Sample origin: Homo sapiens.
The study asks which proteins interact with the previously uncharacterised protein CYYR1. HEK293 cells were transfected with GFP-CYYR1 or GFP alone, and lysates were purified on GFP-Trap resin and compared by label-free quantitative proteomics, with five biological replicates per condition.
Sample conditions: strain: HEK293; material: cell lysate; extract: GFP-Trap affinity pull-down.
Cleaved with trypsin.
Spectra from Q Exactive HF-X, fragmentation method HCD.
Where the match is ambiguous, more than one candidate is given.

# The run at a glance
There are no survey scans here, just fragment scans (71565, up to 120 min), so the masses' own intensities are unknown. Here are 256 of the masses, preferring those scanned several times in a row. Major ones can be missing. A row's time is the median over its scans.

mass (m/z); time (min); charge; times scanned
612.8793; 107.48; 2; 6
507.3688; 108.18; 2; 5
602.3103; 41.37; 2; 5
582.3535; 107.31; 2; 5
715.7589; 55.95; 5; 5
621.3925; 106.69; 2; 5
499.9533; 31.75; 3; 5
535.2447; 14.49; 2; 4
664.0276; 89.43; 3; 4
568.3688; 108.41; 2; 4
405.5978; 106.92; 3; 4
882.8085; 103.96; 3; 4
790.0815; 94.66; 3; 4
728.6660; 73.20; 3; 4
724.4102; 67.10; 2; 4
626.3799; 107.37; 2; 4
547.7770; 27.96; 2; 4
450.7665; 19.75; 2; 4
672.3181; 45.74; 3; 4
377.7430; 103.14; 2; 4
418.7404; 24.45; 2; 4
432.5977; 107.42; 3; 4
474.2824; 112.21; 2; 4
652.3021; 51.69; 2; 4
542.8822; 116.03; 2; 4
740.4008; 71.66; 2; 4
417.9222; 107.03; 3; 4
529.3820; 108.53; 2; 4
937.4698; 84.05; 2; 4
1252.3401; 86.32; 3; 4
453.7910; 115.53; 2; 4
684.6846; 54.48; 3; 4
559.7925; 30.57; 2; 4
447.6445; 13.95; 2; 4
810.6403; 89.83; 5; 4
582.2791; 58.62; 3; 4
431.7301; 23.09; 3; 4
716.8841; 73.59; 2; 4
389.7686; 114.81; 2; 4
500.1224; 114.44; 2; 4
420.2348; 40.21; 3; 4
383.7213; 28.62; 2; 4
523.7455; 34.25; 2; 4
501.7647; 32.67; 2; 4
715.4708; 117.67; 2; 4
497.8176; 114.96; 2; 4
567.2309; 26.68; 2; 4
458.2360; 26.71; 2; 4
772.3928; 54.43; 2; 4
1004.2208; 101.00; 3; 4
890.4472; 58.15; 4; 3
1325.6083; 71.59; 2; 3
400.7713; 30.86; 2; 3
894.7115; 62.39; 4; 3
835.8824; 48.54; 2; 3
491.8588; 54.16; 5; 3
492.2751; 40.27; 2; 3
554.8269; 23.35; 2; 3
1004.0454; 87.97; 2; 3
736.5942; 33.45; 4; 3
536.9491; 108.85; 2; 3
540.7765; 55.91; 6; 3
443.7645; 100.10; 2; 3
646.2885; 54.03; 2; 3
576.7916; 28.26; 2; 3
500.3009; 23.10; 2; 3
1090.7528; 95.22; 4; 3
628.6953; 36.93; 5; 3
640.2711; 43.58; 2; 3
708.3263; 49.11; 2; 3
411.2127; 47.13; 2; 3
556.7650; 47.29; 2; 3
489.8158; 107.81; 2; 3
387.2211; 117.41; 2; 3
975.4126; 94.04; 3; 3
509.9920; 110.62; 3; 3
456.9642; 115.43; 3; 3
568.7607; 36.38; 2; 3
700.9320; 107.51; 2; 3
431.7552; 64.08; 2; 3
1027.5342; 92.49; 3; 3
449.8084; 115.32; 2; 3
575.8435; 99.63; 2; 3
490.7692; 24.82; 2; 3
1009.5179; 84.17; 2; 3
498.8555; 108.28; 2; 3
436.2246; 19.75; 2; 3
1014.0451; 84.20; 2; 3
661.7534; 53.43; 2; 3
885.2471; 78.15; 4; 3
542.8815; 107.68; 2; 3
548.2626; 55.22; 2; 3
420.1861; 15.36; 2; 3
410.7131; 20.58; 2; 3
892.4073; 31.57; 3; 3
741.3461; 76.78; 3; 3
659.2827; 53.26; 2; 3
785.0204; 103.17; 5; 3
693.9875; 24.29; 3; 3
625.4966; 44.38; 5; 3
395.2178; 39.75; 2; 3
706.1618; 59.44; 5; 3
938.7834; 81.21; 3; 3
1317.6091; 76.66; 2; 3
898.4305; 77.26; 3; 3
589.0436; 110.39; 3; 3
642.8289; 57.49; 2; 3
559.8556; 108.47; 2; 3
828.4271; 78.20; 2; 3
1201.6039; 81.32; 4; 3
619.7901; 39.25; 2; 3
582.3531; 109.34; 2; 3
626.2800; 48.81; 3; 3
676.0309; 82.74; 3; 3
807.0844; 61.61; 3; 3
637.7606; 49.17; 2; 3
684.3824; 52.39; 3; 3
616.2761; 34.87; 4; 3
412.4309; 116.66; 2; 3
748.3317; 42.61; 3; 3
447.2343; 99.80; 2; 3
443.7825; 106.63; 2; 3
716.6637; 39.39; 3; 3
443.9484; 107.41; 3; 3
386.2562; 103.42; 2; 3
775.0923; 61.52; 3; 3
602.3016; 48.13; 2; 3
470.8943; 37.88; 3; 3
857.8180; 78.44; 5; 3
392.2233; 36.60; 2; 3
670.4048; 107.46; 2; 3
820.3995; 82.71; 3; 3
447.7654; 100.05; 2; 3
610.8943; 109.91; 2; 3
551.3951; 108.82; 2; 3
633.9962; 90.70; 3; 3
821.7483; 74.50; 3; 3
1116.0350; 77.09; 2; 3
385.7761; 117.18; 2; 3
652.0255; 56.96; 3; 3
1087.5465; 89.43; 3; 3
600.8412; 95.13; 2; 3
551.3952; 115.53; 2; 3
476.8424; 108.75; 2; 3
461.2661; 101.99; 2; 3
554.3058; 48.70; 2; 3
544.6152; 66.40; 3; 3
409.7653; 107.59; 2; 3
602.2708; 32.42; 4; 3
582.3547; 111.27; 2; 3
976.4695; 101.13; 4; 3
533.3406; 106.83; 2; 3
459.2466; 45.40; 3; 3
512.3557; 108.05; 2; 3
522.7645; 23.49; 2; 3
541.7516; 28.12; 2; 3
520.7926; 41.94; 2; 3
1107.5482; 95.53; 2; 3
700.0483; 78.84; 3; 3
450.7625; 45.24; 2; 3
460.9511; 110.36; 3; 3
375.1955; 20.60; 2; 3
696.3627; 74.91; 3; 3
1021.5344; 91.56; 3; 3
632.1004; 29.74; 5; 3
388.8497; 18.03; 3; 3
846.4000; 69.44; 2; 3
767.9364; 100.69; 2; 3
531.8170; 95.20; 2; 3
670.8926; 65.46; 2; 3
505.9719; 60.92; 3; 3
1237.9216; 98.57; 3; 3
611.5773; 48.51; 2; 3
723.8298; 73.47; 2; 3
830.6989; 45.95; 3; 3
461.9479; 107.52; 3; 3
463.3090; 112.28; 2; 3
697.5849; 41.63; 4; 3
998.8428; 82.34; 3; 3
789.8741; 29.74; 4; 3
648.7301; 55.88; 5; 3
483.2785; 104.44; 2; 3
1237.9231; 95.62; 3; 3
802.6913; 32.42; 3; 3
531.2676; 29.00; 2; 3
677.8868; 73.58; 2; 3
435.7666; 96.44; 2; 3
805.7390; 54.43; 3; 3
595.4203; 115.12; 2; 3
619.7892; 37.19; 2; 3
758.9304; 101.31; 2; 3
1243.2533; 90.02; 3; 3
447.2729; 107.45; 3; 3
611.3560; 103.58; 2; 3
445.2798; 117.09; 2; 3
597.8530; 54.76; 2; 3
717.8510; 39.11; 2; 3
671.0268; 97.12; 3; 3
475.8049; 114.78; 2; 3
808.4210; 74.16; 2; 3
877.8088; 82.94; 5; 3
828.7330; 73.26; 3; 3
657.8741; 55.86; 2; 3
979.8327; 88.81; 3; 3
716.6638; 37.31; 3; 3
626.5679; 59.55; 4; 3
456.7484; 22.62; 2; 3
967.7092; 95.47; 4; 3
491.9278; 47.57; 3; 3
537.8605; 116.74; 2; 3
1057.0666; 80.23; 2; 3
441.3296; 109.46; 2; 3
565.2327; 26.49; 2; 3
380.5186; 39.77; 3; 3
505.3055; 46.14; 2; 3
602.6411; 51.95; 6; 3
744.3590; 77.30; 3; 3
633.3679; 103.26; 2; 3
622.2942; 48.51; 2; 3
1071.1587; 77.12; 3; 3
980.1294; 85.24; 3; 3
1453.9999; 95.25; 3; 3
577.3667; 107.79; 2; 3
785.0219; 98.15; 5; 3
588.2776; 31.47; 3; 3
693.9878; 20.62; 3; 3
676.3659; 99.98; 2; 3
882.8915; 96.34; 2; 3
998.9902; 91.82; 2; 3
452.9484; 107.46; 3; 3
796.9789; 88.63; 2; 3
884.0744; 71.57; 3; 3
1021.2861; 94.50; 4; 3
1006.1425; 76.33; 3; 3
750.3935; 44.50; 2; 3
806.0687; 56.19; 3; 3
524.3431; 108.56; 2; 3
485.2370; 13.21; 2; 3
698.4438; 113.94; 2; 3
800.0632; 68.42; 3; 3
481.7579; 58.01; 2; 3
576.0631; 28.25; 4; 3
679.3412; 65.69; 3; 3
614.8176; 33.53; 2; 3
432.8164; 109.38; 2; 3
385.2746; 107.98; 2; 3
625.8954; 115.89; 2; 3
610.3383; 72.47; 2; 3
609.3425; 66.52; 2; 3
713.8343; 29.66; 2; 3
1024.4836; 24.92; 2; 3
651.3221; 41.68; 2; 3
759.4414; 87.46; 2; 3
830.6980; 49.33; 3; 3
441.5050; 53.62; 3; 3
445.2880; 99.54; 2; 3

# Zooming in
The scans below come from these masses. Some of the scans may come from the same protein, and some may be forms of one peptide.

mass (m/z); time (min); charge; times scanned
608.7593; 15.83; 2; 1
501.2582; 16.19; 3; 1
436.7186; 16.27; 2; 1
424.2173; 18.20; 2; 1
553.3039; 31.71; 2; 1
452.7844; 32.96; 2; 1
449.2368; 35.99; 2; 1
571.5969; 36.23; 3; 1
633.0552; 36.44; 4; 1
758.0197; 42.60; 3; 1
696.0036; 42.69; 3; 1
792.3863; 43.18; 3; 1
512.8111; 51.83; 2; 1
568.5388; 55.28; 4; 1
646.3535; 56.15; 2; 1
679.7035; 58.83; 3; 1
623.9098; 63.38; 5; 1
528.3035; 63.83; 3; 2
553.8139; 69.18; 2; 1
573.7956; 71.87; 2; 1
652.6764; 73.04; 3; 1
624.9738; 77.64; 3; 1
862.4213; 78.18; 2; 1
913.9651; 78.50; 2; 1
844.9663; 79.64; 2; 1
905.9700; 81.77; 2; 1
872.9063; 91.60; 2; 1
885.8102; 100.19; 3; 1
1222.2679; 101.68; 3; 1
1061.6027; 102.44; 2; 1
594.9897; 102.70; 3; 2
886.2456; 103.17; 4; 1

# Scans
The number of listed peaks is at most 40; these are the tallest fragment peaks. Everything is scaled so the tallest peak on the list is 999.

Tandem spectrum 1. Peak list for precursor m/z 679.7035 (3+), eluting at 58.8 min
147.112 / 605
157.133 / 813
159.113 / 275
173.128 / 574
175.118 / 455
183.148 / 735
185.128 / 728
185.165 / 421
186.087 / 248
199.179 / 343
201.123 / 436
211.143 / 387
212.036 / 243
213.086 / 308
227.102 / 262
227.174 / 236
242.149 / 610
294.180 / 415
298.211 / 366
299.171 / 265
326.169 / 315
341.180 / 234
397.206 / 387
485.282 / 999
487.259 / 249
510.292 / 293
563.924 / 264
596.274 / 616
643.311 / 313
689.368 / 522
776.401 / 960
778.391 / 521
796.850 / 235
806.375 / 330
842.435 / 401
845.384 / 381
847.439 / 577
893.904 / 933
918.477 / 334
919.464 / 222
Labelled peaks:
ion	m/z
y1 +K	147.11
y13 2+	778.39
b2 +AI	185.13
b3 +L	298.21
y16-NH3 2+	918.48
a2	157.13
Possible identities: {"AILLANLQESQTQLEHTK": "60%", "anything else": "40%"}

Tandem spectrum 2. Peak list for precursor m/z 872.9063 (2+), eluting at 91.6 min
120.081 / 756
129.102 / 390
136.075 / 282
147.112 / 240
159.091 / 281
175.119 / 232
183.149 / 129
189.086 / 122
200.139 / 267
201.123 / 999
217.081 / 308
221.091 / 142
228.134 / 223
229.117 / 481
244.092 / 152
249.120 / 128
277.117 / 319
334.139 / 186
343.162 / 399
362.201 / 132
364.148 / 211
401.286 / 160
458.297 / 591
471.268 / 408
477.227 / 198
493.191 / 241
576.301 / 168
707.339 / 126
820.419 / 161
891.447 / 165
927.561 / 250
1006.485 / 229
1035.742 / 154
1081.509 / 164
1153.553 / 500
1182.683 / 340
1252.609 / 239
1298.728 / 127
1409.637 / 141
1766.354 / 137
Labelled peaks:
ion	m/z
y1 +K	147.11
y3 +SQ	362.20
y4 +D	477.23
y5 +V	576.30
y6 +M	707.34
y7 +L	820.42
y8 +A	891.45
y9 +D	1006.49
y10 +F	1153.55
y11 +V	1252.61
b2 +TD	217.08
b3 +F	364.15
b4 +E	493.19
y1-H2O	129.10
a2	189.09
FDA internal	334.14
imm F	120.08
Possible identities: {"TDFEVFDALMVDSQK": "99%"}

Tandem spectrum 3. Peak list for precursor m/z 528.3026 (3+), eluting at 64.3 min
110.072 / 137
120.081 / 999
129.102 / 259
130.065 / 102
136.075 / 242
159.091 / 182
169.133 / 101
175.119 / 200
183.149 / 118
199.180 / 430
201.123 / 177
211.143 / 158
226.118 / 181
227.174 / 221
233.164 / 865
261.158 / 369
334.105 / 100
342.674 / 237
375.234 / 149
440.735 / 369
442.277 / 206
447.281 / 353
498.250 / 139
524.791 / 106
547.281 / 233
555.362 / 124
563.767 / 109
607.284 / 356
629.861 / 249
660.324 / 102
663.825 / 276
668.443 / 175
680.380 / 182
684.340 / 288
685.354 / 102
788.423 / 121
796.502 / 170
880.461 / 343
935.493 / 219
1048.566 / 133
Labelled peaks: no assignments
Possible identities: no reliable match

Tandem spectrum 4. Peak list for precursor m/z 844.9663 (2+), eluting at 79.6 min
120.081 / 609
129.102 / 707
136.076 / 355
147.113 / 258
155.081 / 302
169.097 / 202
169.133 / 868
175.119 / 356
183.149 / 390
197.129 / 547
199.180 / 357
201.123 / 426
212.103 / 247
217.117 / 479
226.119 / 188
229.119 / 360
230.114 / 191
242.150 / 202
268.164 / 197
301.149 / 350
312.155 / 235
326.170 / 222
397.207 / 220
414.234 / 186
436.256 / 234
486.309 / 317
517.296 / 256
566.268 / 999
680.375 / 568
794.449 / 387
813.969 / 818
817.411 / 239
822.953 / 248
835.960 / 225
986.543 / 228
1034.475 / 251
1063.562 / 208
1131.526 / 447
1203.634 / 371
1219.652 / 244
Labelled peaks:
ion	m/z
y2 +PT	217.12
y4 +RI	486.31
y8 2+	517.30
b3 +GTA	230.11
b4 +A	301.15
b5 +I	414.23
b11	1203.63
b12 2+ +R	680.38
b3-H2O	212.10
p-H2O 2+	835.96
imm Y	136.08
Possible identities: {"GTAAILEYLRDRIPT": "99%"}

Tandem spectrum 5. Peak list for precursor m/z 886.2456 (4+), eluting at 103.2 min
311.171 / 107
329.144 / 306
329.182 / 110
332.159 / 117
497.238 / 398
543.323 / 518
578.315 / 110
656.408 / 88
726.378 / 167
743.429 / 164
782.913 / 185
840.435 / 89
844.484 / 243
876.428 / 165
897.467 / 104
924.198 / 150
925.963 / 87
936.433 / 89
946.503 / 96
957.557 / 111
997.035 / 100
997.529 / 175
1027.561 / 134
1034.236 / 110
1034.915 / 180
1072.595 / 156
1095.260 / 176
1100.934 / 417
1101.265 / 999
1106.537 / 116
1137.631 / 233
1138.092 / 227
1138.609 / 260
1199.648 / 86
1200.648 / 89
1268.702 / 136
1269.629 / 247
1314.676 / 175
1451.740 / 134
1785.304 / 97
Labelled peaks:
ion	m/z
y6	656.41
y7 +S	743.43
y8 +T	844.48
y9 +L	957.56
y11 +NQ	1199.65
y12 +D	1314.68
y13 +H	1451.74
y13 2+	726.38
y14 2+ +I	782.91
y15 2+ +D	840.44
y17 2+ +VL	946.50
y18 2+ +T	997.04
y21 2+ +PAL	1137.63
y28 3+	1034.24
y30 3+ +SL	1100.93
b3 +LQS	329.18
b5 +LT	543.32
b10 2+	578.32
b11 +L	1268.70
b3-H2O	311.17
b10-NH3	1138.61
y18 2+ isotope	997.53
y30 3+ isotope	1101.27
y11 isotope	1200.65
Possible identities: {"LQSLTDDLRLLPALTVLDIHDNQLTSLPSAIR": "99%"}

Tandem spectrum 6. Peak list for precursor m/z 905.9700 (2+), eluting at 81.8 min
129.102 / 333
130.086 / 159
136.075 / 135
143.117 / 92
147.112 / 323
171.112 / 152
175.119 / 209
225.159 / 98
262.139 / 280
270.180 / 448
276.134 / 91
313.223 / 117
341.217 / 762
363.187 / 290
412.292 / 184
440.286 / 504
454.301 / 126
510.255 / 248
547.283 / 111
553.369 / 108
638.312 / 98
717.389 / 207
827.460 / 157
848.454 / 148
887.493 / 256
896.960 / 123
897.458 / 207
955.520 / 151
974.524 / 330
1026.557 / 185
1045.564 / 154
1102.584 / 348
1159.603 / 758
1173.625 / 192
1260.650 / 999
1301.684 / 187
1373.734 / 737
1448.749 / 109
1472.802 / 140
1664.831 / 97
Labelled peaks:
ion	m/z
y1 +K	147.11
y2 +D	262.14
y3 +T	363.19
y4 +F	510.26
y5 +Q	638.31
y14 2+	848.45
b7	827.46
b8 +Q	955.52
b9 +A	1026.56
b10 +F	1173.63
b11 +Q	1301.68
b12 +F	1448.75
b14 +TD	1664.83
y1-H2O	129.10
y1-NH3	130.09
p-H2O 2+	896.96
p-NH3 2+	897.46
LVQ internal	341.22
Possible identities: {"DETLRLVQAFQFTDK": "99%"}

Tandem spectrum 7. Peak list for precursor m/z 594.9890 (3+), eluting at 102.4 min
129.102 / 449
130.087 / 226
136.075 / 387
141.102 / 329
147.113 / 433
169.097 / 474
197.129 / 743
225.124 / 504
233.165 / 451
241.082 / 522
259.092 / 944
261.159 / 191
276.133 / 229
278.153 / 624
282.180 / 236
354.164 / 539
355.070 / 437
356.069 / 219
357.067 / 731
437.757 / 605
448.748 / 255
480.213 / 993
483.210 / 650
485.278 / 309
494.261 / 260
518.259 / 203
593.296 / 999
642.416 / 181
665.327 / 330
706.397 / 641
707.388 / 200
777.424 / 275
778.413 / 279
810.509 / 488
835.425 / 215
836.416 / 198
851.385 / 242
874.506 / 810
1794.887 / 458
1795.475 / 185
Labelled peaks:
ion	m/z
y1 +K	147.11
y4 +SM[Oxidation]L	494.26
y8	874.51
y8 2+	437.76
b2 +IF	261.16
b5 +EFQ	665.33
b6 +L	778.41
y1-H2O	129.10
y1-NH3	130.09
y6-CH4SO	642.42
y8-CH4SO	810.51
a2	233.17
PAL internal	282.18
EFQL internal	518.26
Possible identities: {"IFEFQLMPALVSM[Oxidation]LK": "98%"}

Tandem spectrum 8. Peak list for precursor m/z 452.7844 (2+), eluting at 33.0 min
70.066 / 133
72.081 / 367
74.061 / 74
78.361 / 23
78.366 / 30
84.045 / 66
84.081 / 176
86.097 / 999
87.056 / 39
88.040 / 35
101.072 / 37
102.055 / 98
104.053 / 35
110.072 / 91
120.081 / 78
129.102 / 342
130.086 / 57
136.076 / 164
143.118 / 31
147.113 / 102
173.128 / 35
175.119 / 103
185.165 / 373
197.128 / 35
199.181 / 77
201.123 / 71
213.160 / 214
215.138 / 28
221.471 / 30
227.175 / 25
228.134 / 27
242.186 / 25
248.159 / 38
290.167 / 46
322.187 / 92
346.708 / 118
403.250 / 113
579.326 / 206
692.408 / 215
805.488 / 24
Labelled peaks:
ion	m/z
y1 +R	175.12
y2 +F	322.19
y4 +KE	579.33
y4 2+	290.17
y5 +I	692.41
y5 2+	346.71
y6 +L	805.49
y6 2+	403.25
b2 +VL	213.16
a2	185.17
LI-CO internal	199.18
LI internal	227.18
IK internal	242.19
imm V	72.08
imm E-H2O	84.05
imm K-NH3	84.08
imm L/I	86.10
imm E	102.06
imm F	120.08
Possible identities: {"VLIKEFR": "98%"}

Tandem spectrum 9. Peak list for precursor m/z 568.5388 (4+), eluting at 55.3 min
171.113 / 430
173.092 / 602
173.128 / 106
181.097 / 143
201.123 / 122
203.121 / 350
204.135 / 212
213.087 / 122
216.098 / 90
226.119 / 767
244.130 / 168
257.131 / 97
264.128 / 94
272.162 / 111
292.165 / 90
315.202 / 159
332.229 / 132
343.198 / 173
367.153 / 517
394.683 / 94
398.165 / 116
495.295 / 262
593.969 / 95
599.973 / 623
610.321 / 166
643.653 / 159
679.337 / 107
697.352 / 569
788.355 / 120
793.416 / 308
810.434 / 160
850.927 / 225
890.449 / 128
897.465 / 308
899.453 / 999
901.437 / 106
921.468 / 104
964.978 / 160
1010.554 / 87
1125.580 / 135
Labelled peaks:
ion	m/z
y2 +GK	204.14
y3 +K	332.23
y4 +Y	495.30
y5 +D	610.32
y6 +S	697.35
y7 +L	810.43
y8 +S	897.47
y9 +I	1010.55
y10 +D	1125.58
y14 2+	793.42
y15 2+ +D	850.93
y16 2+ +P	899.45
y16 3+	599.97
y17 2+ +M	964.98
y17 3+	643.65
b2 +AT	173.09
b3 +A	244.13
b4 +V	343.20
y3-NH3	315.20
y6-H2O	679.34
y16-H2O 2+	890.45
b3-H2O	226.12
AV internal	171.11
IS-CO internal	173.13
IS internal	201.12
PD internal	213.09
TAV internal	272.16
YK internal	292.17
PDGQ internal	398.17
Possible identities: {"ATAVMPDGQFKDISLSDYKGK": "99%"}

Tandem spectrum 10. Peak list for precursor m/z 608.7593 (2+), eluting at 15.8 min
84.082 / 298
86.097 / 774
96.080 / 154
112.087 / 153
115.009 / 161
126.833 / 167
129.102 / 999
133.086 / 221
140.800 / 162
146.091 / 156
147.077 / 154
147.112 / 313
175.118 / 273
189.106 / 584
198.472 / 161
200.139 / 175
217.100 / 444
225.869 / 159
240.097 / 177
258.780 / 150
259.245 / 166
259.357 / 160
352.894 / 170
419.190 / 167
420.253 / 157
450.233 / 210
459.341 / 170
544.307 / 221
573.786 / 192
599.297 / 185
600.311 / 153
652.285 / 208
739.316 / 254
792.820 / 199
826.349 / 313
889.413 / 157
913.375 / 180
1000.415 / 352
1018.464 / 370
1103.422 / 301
Labelled peaks:
ion	m/z
y1 +R	175.12
y4 +TSS	450.23
y6 +SD	652.29
y7 +S	739.32
y8 +S	826.35
y9 +S	913.38
y10 +S	1000.42
y11 +C	1103.42
b2 +LC	217.10
a2	189.11
imm L/I	86.10
imm R-NH3	112.09
Possible identities: {"LCSSSSSDTSSR": "99%"}

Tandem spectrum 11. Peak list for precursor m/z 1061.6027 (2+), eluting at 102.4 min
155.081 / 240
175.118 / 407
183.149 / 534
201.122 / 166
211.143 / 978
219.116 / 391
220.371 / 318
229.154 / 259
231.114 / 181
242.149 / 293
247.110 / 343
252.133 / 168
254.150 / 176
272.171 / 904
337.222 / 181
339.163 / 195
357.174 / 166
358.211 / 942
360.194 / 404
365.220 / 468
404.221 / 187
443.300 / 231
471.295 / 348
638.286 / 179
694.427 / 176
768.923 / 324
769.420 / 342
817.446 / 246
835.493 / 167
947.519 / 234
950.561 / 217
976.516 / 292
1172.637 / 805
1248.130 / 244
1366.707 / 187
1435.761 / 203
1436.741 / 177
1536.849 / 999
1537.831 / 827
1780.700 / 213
Labelled peaks:
ion	m/z
y2 +LP	229.15
y9	950.56
b2 +LQ	242.15
b3 +D	357.17
b10	976.52
b12 +PV	1172.64
b16	1536.85
b16 2+	768.92
b17 2+ +P	817.45
b19 2+ +LF	947.52
y2-H2O	211.14
y3-H2O	358.21
y4-H2O	471.30
b3-H2O	339.16
PPG internal	252.13
b16 2+ isotope	769.42
Possible identities: {"LQDAVLGAAHPVPPGLPLFLP": "90%"}

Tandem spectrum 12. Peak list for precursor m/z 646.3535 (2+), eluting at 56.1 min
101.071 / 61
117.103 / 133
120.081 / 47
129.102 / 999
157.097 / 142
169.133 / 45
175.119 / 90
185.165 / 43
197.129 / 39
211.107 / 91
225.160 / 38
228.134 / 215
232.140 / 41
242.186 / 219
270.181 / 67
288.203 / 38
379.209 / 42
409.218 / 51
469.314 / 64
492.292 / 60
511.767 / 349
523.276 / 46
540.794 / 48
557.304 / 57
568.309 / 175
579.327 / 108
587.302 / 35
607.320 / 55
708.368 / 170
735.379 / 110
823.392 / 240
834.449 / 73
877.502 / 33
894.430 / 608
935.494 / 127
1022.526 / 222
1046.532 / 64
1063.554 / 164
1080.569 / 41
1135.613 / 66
Labelled peaks:
ion	m/z
y1 +R	175.12
y3 +SF	409.22
y5 +GI	579.33
y6 +E	708.37
y7 +D	823.39
y8 +A	894.43
y9 +K	1022.53
y9 2+	511.77
y10 +L	1135.61
y10 2+	568.31
b2 +GV	157.10
b3 +L	270.18
b5 +KA	469.31
a2	129.10
a3	242.19
imm F	120.08
Possible identities: {"GVLKADEGISFR": "99%"}

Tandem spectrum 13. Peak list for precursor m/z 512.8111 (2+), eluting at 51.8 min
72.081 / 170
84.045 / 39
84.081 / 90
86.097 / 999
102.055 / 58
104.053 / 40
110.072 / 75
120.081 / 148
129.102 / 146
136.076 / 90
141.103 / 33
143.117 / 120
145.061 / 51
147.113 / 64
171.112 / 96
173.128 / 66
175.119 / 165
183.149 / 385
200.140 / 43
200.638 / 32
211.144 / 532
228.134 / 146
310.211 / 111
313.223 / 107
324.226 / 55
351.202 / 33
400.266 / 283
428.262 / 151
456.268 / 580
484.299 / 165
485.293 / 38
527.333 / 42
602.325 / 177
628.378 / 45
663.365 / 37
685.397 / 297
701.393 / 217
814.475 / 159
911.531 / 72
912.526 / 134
Labelled peaks:
ion	m/z
y1 +R	175.12
y3 +PK	400.27
y5 +SD	602.33
y6 +V	701.39
y6 2+	351.20
y7 +L	814.48
y8 +P	911.53
y8 2+	456.27
b2 +IP	211.14
b3 +L	324.23
a2	183.15
PLV internal	310.21
imm V	72.08
imm K-NH3	84.08
imm L/I	86.10
Possible identities: {"IPLVSDPKR": "99%"}

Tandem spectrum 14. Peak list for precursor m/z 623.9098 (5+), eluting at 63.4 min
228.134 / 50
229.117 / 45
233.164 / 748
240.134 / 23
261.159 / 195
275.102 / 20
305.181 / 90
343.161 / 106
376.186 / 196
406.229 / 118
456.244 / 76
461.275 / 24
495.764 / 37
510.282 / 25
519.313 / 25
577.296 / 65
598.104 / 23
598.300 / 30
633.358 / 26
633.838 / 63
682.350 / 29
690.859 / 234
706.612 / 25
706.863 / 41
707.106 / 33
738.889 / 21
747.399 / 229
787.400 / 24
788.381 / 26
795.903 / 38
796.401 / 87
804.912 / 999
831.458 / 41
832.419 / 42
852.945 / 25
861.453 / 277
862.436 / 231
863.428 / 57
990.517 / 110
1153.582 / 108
Labelled peaks:
ion	m/z
y20 3+	832.42
y24 5+	598.10
b2-H2O	275.10
y24 5+ isotope	598.30
Possible identities: {"[Acetyl]-SYAEKPDEITKDEWMEKLNNLHVQR": "60%", "anything else": "40%"}
Likely also present: FLDINLYKDNNITTGK, charge 3, m/z 623.66; its peaks: b2 261.16, y3 305.18, b3 376.19, y4 406.23, y5 519.31, y6 633.36, y7 747.40, y9 990.52, y10 1153.58

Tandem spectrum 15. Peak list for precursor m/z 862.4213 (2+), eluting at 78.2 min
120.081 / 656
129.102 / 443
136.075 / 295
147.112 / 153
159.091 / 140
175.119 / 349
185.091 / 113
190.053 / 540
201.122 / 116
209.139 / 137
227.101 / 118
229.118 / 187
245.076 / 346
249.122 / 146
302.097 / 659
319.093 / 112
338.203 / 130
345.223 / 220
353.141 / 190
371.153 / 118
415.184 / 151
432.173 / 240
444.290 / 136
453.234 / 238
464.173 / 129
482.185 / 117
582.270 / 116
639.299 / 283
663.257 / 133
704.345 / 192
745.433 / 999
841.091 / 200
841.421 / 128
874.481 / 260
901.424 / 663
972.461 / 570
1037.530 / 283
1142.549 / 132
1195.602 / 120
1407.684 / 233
Labelled peaks:
ion	m/z
y1 +K	147.11
y9	901.42
y10 +A	972.46
y12 +GI	1142.55
b3 +[Gln->pyro-Glu]-QLI	338.20
b4 +D	453.23
b5 +E	582.27
b6 +G	639.30
y1-H2O	129.10
y2-NH3	201.12
DEG internal	302.10
IDEG internal	415.18
Possible identities: {"[Gln->pyro-Glu]-QLIDEGIAPEEGGVDAK": "90%"}

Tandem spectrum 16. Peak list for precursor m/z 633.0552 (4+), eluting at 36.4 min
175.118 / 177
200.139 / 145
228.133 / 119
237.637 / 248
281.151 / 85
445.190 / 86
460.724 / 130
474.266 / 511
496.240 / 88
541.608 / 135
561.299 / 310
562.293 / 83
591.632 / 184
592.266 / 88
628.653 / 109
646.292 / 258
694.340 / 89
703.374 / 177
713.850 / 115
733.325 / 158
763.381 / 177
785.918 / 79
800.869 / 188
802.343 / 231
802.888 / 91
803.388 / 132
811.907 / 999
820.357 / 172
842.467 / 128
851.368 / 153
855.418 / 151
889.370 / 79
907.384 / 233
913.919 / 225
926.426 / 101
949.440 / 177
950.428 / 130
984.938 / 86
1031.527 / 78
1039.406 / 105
Labelled peaks:
ion	m/z
y1 +R	175.12
y4 +PTT	474.27
y4 2+	237.64
y5 +S	561.30
y5 2+	281.15
y7 +AA	703.37
y13 2+	713.85
y14 2+ +V	763.38
y15 2+ +P	811.91
y15 3+	541.61
y16 2+ +S	855.42
b5	646.29
b6 +S	733.33
b7 +S	820.36
b8 +S	907.38
b14 2+	800.87
b16 2+ +PE	913.92
b17 2+ +A	949.44
y15-NH3 2+	803.39
b7-H2O	802.34
b8-H2O	889.37
b8-H2O 2+	445.19
Possible identities: {"TRSWDSSSPVDRPEPEAASPTTR": "99%"}

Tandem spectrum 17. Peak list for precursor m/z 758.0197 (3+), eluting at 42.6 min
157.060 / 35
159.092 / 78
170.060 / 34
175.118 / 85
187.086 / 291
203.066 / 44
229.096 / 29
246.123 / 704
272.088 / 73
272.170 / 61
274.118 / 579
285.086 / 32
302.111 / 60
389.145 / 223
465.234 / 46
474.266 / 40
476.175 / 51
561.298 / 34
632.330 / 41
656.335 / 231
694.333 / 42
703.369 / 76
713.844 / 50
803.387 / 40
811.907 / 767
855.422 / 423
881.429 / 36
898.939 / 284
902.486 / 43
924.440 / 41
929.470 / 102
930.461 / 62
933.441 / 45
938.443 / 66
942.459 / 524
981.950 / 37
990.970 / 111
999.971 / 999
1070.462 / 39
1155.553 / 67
Compared with scan 16, the neutral mass is about 257.15 Da lighter. The peaks in common include that scan's y1, y4, y5, y7, y13 2+, y15 2+ and y16 2+. Moved by the same mass: that scan's b5 to 389.15 (b3 here), b6 to 476.18 (b4 here).
Labelled peaks:
ion	m/z
y1 +R	175.12
y4 +PTT	474.27
y5 +S	561.30
y6 +A	632.33
y7 +A	703.37
y9 +PE	929.47
y9 2+	465.23
y11 +PE	1155.55
y12 2+ +R	656.34
y13 2+ +D	713.84
y15 2+ +PV	811.91
y16 2+ +S	855.42
y17 2+ +S	898.94
y18 2+ +S	942.46
y19 2+ +D	999.97
b2 +SW	274.12
b3 +D	389.15
b4 +S	476.18
y15-NH3 2+	803.39
y18-H2O 2+	933.44
y19-H2O 2+	990.97
a2	246.12
DS internal	203.07
WD internal	302.11
imm W	159.09
Possible identities: {"SWDSSSPVDRPEPEAASPTTR": "99%"}

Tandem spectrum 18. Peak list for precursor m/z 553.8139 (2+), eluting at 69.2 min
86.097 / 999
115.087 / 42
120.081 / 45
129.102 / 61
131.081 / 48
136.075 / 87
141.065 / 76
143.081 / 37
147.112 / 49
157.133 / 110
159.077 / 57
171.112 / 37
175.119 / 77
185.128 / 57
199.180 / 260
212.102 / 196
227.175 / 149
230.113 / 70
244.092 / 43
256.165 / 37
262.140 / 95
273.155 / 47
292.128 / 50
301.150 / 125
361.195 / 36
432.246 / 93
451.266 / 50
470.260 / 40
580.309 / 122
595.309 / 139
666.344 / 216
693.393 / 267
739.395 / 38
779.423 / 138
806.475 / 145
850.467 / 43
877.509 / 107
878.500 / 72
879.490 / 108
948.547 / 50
Labelled peaks:
ion	m/z
y1 +R	175.12
y3 +YL	451.27
y4 +E	580.31
y5 +L	693.39
y6 +I	806.48
y7 +A	877.51
y8 +A	948.55
b2 +GT	159.08
b3 +A	230.11
b4 +A	301.15
b2-H2O	141.07
b3-H2O	212.10
a2	131.08
a4	273.16
AA-CO internal	115.09
AA internal	143.08
AI-CO internal	157.13
AI internal	185.13
IL-CO internal	199.18
IL internal	227.18
AAI internal	256.17
imm L/I	86.10
imm Y	136.08
Possible identities: {"GTAAILEYLR": "99%"}

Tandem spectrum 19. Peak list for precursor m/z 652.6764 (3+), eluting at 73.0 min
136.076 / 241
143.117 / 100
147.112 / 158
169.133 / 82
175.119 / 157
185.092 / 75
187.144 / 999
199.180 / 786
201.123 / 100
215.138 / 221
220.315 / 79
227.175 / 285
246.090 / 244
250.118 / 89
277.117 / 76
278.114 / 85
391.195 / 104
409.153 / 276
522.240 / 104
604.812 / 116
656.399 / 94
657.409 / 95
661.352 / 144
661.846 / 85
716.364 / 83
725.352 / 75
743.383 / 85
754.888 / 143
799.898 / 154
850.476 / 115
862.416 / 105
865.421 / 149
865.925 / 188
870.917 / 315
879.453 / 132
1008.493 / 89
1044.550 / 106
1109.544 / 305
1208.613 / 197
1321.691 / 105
Labelled peaks:
ion	m/z
y1 +K	147.11
y8	879.45
y9 +E	1008.49
y10 +T	1109.54
y11 +V	1208.61
y11 2+	604.81
y12 +L	1321.69
y12 2+	661.35
y14 2+ +NY	799.90
y15 2+ +M	865.42
b2 +LI	227.18
y8-NH3	862.42
a2	199.18
VT internal	201.12
MN internal	246.09
NY-CO internal	250.12
NY internal	278.11
NYL internal	391.20
MNY internal	409.15
IMNY internal	522.24
imm Y	136.08
y15 2+ isotope	865.93
Possible identities: {"LIMNYLVTEGFKEAAEK": "99%"}

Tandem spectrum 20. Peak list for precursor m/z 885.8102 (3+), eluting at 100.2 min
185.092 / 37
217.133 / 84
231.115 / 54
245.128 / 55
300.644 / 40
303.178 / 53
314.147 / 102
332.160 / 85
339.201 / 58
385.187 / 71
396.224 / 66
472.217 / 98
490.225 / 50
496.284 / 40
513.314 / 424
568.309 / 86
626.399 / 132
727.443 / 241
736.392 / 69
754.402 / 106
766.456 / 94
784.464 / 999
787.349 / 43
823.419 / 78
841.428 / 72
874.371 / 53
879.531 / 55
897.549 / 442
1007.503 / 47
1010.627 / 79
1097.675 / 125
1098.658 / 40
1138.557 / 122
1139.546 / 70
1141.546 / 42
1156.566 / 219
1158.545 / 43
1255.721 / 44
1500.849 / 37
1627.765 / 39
Labelled peaks:
ion	m/z
y3 +GAR	303.18
y5 +PI	513.31
y6 +L	626.40
y7 +T	727.44
y8 +G	784.46
y9 +L	897.55
y10 +L	1010.63
y11 +S	1097.68
y13 +SA	1255.72
b4	396.22
b6 +TA	568.31
b8 +SV	754.40
b9 +S	841.43
b12 +PSM	1156.57
y5-NH3	496.28
y8-H2O	766.46
y9-H2O	879.53
b8-H2O	736.39
b9-H2O	823.42
b11-H2O	1007.50
b12-H2O	1138.56
b12-NH3	1139.55
b17-H2O	1627.77
SP internal	185.09
PF-CO internal	217.13
PF internal	245.13
PFS-H2O internal	314.15
PFS internal	332.16
PLQ internal	339.20
PFSAS internal	490.23
Possible identities: {"GPLQTASVSPSMPFSASLLGTLPIGAR": "99%"}

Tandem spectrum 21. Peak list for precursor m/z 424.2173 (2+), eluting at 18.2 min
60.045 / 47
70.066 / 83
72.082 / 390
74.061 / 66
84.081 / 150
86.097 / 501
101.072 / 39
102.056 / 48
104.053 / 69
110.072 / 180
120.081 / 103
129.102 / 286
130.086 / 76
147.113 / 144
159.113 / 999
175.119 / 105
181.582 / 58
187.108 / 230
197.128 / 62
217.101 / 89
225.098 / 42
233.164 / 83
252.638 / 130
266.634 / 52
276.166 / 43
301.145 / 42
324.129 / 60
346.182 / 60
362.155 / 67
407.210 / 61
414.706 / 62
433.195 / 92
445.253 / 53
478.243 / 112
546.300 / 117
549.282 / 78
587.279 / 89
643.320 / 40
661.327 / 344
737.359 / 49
Labelled peaks:
ion	m/z
y1 +R	175.12
y3 +NG	346.18
y4 +V	445.25
y5 +T	546.30
y6 +D	661.33
b2 +SV	187.11
y6-H2O	643.32
a1	60.05
a2	159.11
imm V	72.08
imm T	74.06
Possible identities: {"SVDTVNGR": "99%"}
Likely also present: HSHAVSTAAMTR, charge 3, m/z 423.54; its peaks: b2 225.10, y2 276.17, b3 362.16, y3 407.21, b4 433.20, y4 478.24, y5 549.28, y7 737.36

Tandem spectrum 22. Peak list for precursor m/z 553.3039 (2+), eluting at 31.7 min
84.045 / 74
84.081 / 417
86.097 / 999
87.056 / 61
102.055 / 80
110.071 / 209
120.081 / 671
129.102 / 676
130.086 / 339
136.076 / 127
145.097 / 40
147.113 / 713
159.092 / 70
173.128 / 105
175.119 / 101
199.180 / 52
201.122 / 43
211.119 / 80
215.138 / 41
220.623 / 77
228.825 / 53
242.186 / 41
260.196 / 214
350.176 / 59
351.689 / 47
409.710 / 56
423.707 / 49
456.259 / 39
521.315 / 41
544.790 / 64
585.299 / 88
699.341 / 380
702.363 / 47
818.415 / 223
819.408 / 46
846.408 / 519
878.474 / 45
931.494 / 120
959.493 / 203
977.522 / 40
Labelled peaks:
ion	m/z
y1 +K	147.11
y2 +L	260.20
b4	456.26
b5 +E	585.30
b6 +N	699.34
b6 2+	350.18
b7 +F	846.41
b7 2+	423.71
b8 +L	959.49
y1-H2O	129.10
y1-NH3	130.09
y2-H2O	242.19
b2-NH3	211.12
a7	818.42
a8	931.49
p-NH3 2+	544.79
imm E-H2O	84.05
imm K-NH3	84.08
imm L/I	86.10
imm N	87.06
imm E	102.06
imm F	120.08
Possible identities: {"ARVEENFLK": "99%"}

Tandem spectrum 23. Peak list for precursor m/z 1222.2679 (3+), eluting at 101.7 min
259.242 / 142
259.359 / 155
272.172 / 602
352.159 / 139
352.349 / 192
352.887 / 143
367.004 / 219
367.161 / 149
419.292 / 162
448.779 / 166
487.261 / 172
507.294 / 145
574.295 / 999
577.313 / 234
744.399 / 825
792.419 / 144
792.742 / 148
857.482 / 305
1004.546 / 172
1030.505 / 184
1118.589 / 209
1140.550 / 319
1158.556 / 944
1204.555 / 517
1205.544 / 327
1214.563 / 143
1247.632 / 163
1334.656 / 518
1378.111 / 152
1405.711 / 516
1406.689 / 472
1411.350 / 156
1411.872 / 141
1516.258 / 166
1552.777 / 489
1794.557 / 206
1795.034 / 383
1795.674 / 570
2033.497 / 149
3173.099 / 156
Labelled peaks:
ion	m/z
y2 +PR	272.17
y4 +SQ	487.26
y5 +S	574.30
y7 +GI	744.40
y8 +L	857.48
y9 +F	1004.55
y10 +N	1118.59
y11 +E	1247.63
y12 +S	1334.66
y13 +A	1405.71
y14 +F	1552.78
b12	1214.56
y20-H2O 2+	1030.51
b4-H2O	367.16
Possible identities: {"EGTPLNNSNSSLLLM[Oxidation]NGPGSLFASENFLGISSQPR": "90%"}

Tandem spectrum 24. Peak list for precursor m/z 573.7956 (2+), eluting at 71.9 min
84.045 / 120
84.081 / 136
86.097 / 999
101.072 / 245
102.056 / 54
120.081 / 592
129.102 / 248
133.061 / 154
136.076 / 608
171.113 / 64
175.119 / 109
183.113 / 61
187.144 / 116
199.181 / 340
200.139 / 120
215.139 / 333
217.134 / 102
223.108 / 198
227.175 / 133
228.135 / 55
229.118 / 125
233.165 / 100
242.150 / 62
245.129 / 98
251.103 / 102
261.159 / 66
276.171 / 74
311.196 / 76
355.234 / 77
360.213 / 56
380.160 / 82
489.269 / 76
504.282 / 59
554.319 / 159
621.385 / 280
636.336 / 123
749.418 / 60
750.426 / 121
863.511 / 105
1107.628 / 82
Labelled peaks:
ion	m/z
y1 +N	133.06
y4 +KDL	489.27
y5 +F	636.34
y6 +L	749.42
b2 +YS	251.10
y2-H2O	228.14
y2-NH3	229.12
b3-H2O	380.16
a2	223.11
FL-CO internal	233.17
FL internal	261.16
FK internal	276.17
LFKD internal	504.28
imm K-NH3	84.08
imm L/I	86.10
imm F	120.08
imm Y	136.08
Possible identities: {"YSFLFKDLN": "99%"}
Likely also present: LLQVASPFLEPHLVR, charge 3, m/z 573.67; its peaks: y1 175.12, b2 227.18, b3 355.23, y5 621.39, y6 750.43, y7 863.51, y9 1107.63

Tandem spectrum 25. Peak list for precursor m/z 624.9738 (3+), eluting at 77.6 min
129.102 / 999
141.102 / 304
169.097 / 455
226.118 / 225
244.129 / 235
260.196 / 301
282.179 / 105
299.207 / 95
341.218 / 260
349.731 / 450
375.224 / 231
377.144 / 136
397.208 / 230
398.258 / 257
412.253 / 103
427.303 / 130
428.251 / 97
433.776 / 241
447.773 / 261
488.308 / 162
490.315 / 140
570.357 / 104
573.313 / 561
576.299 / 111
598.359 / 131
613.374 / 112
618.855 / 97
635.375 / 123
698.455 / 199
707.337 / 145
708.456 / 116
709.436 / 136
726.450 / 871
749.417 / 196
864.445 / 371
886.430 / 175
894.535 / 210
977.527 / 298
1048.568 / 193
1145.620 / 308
Labelled peaks:
ion	m/z
y5	576.30
y6 +M	707.34
y1-H2O	129.10
Possible identities: {"KTDFEVFDALMVDSQK": "60%", "anything else": "40%"}

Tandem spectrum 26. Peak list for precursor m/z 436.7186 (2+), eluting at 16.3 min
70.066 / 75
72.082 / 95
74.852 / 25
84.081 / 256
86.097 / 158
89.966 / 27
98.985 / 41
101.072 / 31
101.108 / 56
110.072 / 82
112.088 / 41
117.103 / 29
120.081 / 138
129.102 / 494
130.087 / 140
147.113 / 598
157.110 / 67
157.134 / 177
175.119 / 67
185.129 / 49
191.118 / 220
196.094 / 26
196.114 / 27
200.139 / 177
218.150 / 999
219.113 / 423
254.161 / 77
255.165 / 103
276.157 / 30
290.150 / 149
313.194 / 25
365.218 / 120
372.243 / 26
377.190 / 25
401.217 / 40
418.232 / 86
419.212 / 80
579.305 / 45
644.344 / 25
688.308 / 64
Labelled peaks:
ion	m/z
y1 +K	147.11
y2 +E	276.16
y6	688.31
b2 +AL	185.13
y1-H2O	129.10
y1-NH3	130.09
a2	157.13
imm K-NH3	84.08
imm L/I	86.10
imm K	101.11
imm H	110.07
Possible identities: {"ALCTAHEK": "90%"}

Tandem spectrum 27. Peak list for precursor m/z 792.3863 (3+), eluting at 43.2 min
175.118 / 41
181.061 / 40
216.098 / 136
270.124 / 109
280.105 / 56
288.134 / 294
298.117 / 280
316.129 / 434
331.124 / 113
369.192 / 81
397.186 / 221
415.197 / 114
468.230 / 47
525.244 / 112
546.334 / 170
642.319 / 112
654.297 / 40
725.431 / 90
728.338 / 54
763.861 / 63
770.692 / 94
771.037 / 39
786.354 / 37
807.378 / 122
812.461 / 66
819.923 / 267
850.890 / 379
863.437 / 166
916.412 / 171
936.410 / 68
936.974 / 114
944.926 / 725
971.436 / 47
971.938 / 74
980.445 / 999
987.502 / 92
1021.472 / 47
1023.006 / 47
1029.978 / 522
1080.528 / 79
Labelled peaks:
ion	m/z
y1 +R	175.12
y7	725.43
y8 +S	812.46
y16 2+	819.92
y17 2+ +S	863.44
y18 2+ +F	936.97
y19 2+ +T	987.50
y20 2+ +A	1023.01
y21 2+ +D	1080.53
b2 +SQ	216.10
b3 +D	331.12
Possible identities: {"SQDATFSPGSEQAEKSPGPIVSR": "90%"}

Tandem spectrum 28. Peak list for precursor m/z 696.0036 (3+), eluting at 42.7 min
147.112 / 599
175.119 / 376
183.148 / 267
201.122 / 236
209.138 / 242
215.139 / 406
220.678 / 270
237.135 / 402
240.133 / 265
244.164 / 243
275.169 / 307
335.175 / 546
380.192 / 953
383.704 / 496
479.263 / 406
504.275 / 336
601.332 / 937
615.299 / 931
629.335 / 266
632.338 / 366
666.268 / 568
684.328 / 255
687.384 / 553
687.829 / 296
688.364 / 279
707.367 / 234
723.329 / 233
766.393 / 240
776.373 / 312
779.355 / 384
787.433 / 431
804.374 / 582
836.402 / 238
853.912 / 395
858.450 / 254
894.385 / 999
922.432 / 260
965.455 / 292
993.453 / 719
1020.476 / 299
Labelled peaks:
ion	m/z
y1 +K	147.11
y3 +GM	335.18
y6 +SED	666.27
y7 +I	779.36
y8 +D	894.39
y9 +V	993.45
y14 2+	804.37
y15 2+ +V	853.91
y16 2+ +H	922.43
y16 3+	615.30
b3 +LEH	380.19
b4 +V	479.26
b4 2+	240.13
b6 +VE	707.37
b7 +E	836.40
b8 +E	965.46
a2	215.14
IS internal	201.12
HV-CO internal	209.14
HV internal	237.14
Possible identities: {"LEHVVEEEKVDISEDGMK": "99%"}

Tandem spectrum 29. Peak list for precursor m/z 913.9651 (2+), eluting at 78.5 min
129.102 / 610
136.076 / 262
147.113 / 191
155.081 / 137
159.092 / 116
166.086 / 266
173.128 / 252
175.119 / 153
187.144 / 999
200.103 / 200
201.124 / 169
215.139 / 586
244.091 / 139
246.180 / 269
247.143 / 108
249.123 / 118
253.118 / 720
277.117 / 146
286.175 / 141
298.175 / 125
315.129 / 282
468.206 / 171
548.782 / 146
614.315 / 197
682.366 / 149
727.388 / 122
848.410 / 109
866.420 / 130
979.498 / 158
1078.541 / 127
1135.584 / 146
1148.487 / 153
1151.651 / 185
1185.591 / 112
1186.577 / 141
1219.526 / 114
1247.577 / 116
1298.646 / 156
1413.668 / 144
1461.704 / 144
Labelled peaks:
ion	m/z
y1 +F	166.09
y2 +S	253.12
y8	866.42
y9 +L	979.50
y11 +GV	1135.58
y12 +Y	1298.65
y13 +D	1413.67
b2 +TI	215.14
b3 +A	286.18
b8	848.41
b14	1461.70
a2	187.14
IS-CO internal	173.13
AQ internal	200.10
IS internal	201.12
QD internal	244.09
AQD internal	315.13
imm Y	136.08
Possible identities: {"TIAQDYGVLKADEGISF": "99%"}

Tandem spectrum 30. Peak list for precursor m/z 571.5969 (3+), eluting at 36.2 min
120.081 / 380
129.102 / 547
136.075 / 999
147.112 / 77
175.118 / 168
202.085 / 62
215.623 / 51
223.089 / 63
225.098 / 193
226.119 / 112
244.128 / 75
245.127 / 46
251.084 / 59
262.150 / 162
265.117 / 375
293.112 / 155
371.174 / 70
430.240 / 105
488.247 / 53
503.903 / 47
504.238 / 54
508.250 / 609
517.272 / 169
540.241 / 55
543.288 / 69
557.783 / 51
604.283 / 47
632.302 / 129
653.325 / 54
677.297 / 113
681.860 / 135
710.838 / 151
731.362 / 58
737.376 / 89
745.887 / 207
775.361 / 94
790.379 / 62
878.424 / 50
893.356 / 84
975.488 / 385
Labelled peaks:
ion	m/z
y1 +R	175.12
y2 +S	262.15
y4 +PA	430.24
y4 2+	215.62
y5 +S	517.27
y6 +D	632.30
y7 +V	731.36
y8 +F	878.42
y9 +P	975.49
y9 2+	488.25
y12 2+ +SDK	653.33
y13 2+ +D	710.84
y14 2+ +E	775.36
b2 +YE	293.11
y2-NH3	245.13
y10-H2O 2+	543.29
a2	265.12
DK internal	244.13
imm F	120.08
imm Y	136.08
Possible identities: {"YEDSDKPFVDSPASR": "99%"}

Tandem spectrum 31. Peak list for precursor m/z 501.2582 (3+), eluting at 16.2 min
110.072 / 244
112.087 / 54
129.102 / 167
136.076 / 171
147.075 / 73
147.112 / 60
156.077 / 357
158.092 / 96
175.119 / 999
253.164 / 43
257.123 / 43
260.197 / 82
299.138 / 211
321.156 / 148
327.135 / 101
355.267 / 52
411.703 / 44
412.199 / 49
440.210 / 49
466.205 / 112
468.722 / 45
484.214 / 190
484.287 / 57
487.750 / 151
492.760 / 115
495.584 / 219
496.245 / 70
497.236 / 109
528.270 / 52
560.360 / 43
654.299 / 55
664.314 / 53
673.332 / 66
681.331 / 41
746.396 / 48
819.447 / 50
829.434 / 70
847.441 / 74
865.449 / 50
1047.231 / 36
Labelled peaks:
ion	m/z
y1 +R	175.12
y6	681.33
y8 2+ +HR	487.75
y11 2+ +LEE	673.33
b4	528.27
b7 2+ +HRY	492.76
y1-NH3	158.09
y6-NH3	664.31
b2-NH3	253.16
p-NH3 3+	495.58
imm H	110.07
imm R-NH3	112.09
imm Y	136.08
Possible identities: {"RLEEHRYQSAGR": "90%"}

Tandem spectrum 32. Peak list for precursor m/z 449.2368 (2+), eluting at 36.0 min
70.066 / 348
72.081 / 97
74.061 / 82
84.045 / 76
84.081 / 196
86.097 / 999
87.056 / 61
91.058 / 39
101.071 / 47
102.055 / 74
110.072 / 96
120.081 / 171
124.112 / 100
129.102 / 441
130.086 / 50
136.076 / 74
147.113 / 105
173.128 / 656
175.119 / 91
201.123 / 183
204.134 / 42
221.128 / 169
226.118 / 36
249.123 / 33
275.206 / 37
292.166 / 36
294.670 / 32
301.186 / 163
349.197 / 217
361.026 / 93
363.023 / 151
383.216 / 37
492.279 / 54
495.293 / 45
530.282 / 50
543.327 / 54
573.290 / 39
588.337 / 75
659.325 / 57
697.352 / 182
Relative to scan 9, this peptide measures about 1373.67 Da lighter. The peaks in common include scan 9's y2, y4 and y6.
Labelled peaks:
ion	m/z
y1 +K	147.11
y2 +G	204.13
y4 +YK	495.29
y6 +SD	697.35
b2 +SL	201.12
y1-H2O	129.10
y1-NH3	130.09
a2	173.13
YK internal	292.17
imm K-NH3	84.08
imm L/I	86.10
imm Y	136.08
Possible identities: {"SLSDYKGK": "60%", "anything else": "40%"}

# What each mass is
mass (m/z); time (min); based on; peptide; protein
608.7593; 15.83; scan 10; LCSSSSSDTSSR; ZC3HC1
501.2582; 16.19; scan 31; RLEEHRYQSAGR; CEPT1
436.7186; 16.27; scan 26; ALCTAHEK; ZC3HC1
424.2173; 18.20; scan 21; SVDTVNGR; INPP4A
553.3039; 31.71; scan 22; ARVEENFLK; CCDC47
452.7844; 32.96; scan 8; VLIKEFR; PITPNB
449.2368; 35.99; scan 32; SLSDYKGK (uncertain); PRDX1, if the peptide is right
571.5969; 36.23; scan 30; YEDSDKPFVDSPASR; PCF11
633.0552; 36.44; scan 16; TRSWDSSSPVDRPEPEAASPTTR; ZC3HC1
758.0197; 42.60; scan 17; SWDSSSPVDRPEPEAASPTTR; ZC3HC1
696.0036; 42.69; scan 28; LEHVVEEEKVDISEDGMK; RFC5
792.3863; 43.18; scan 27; SQDATFSPGSEQAEKSPGPIVSR; ZC3HC1
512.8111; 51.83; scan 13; IPLVSDPKR; PRDX1
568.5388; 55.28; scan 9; ATAVMPDGQFKDISLSDYKGK; PRDX1
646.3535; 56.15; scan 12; GVLKADEGISFR; PRDX1
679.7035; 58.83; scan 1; AILLANLQESQTQLEHTK (uncertain); BICD1, if the peptide is right
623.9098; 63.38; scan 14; [Acetyl]-SYAEKPDEITKDEWMEKLNNLHVQR (uncertain); GID8, if the peptide is right
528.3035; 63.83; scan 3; unassigned; -
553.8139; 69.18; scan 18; GTAAILEYLR; LRRC40
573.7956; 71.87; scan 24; YSFLFKDLN; ZC3H7A
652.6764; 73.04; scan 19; LIMNYLVTEGFKEAAEK; GID8
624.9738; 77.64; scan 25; KTDFEVFDALMVDSQK (uncertain); PRKAB1, if the peptide is right
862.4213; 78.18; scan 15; [Gln->pyro-Glu]-QLIDEGIAPEEGGVDAK; ZC3HC1
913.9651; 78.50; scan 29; TIAQDYGVLKADEGISF; PRDX1
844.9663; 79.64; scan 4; GTAAILEYLRDRIPT; LRRC40
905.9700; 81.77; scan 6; DETLRLVQAFQFTDK; PRDX1
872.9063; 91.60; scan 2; TDFEVFDALMVDSQK; PRKAB1
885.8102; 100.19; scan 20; GPLQTASVSPSMPFSASLLGTLPIGAR; ZC3H7A
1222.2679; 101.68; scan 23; EGTPLNNSNSSLLLM[Oxidation]NGPGSLFASENFLGISSQPR; ZC3H7A
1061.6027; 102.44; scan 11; LQDAVLGAAHPVPPGLPLFLP; PDCD2L
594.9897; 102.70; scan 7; IFEFQLMPALVSM[Oxidation]LK; PDCD2L
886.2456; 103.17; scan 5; LQSLTDDLRLLPALTVLDIHDNQLTSLPSAIR; LRRC40

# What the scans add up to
- Scans 4, 5 and 18: 3 peptides of Leucine-rich repeat-containing protein 40 (LRRC40, Q9H9A6). These scans cover residues 94-125 and 588-602 of its 602 residues.
- Scans 6, 9, 12, 13 and 29: 5 peptides of Peroxiredoxin-1 (PRDX1, Q06830). These scans cover residues 17-37, 102-128 and 154-168 of its 199 residues. Scan 32 may belong here too.
- Scans 7 and 11: 2 peptides of Programmed cell death protein 2-like (PDCD2L, Q9BRP1). These scans cover residues 167-187 and 297-311 of its 358 residues.
- Scans 10, 15, 16, 17, 26 and 27: 6 peptides of Zinc finger C3HC-type protein 1 (ZC3HC1, Q86WB0). These scans cover residues 34-50, 147-154, 329-374 and 405-416 of its 502 residues.
- Scans 20, 23 and 24: 3 peptides of Zinc finger CCCH domain-containing protein 7A (ZC3H7A, Q8IWR0). These scans cover residues 308-334, 378-412 and 963-971 of its 971 residues.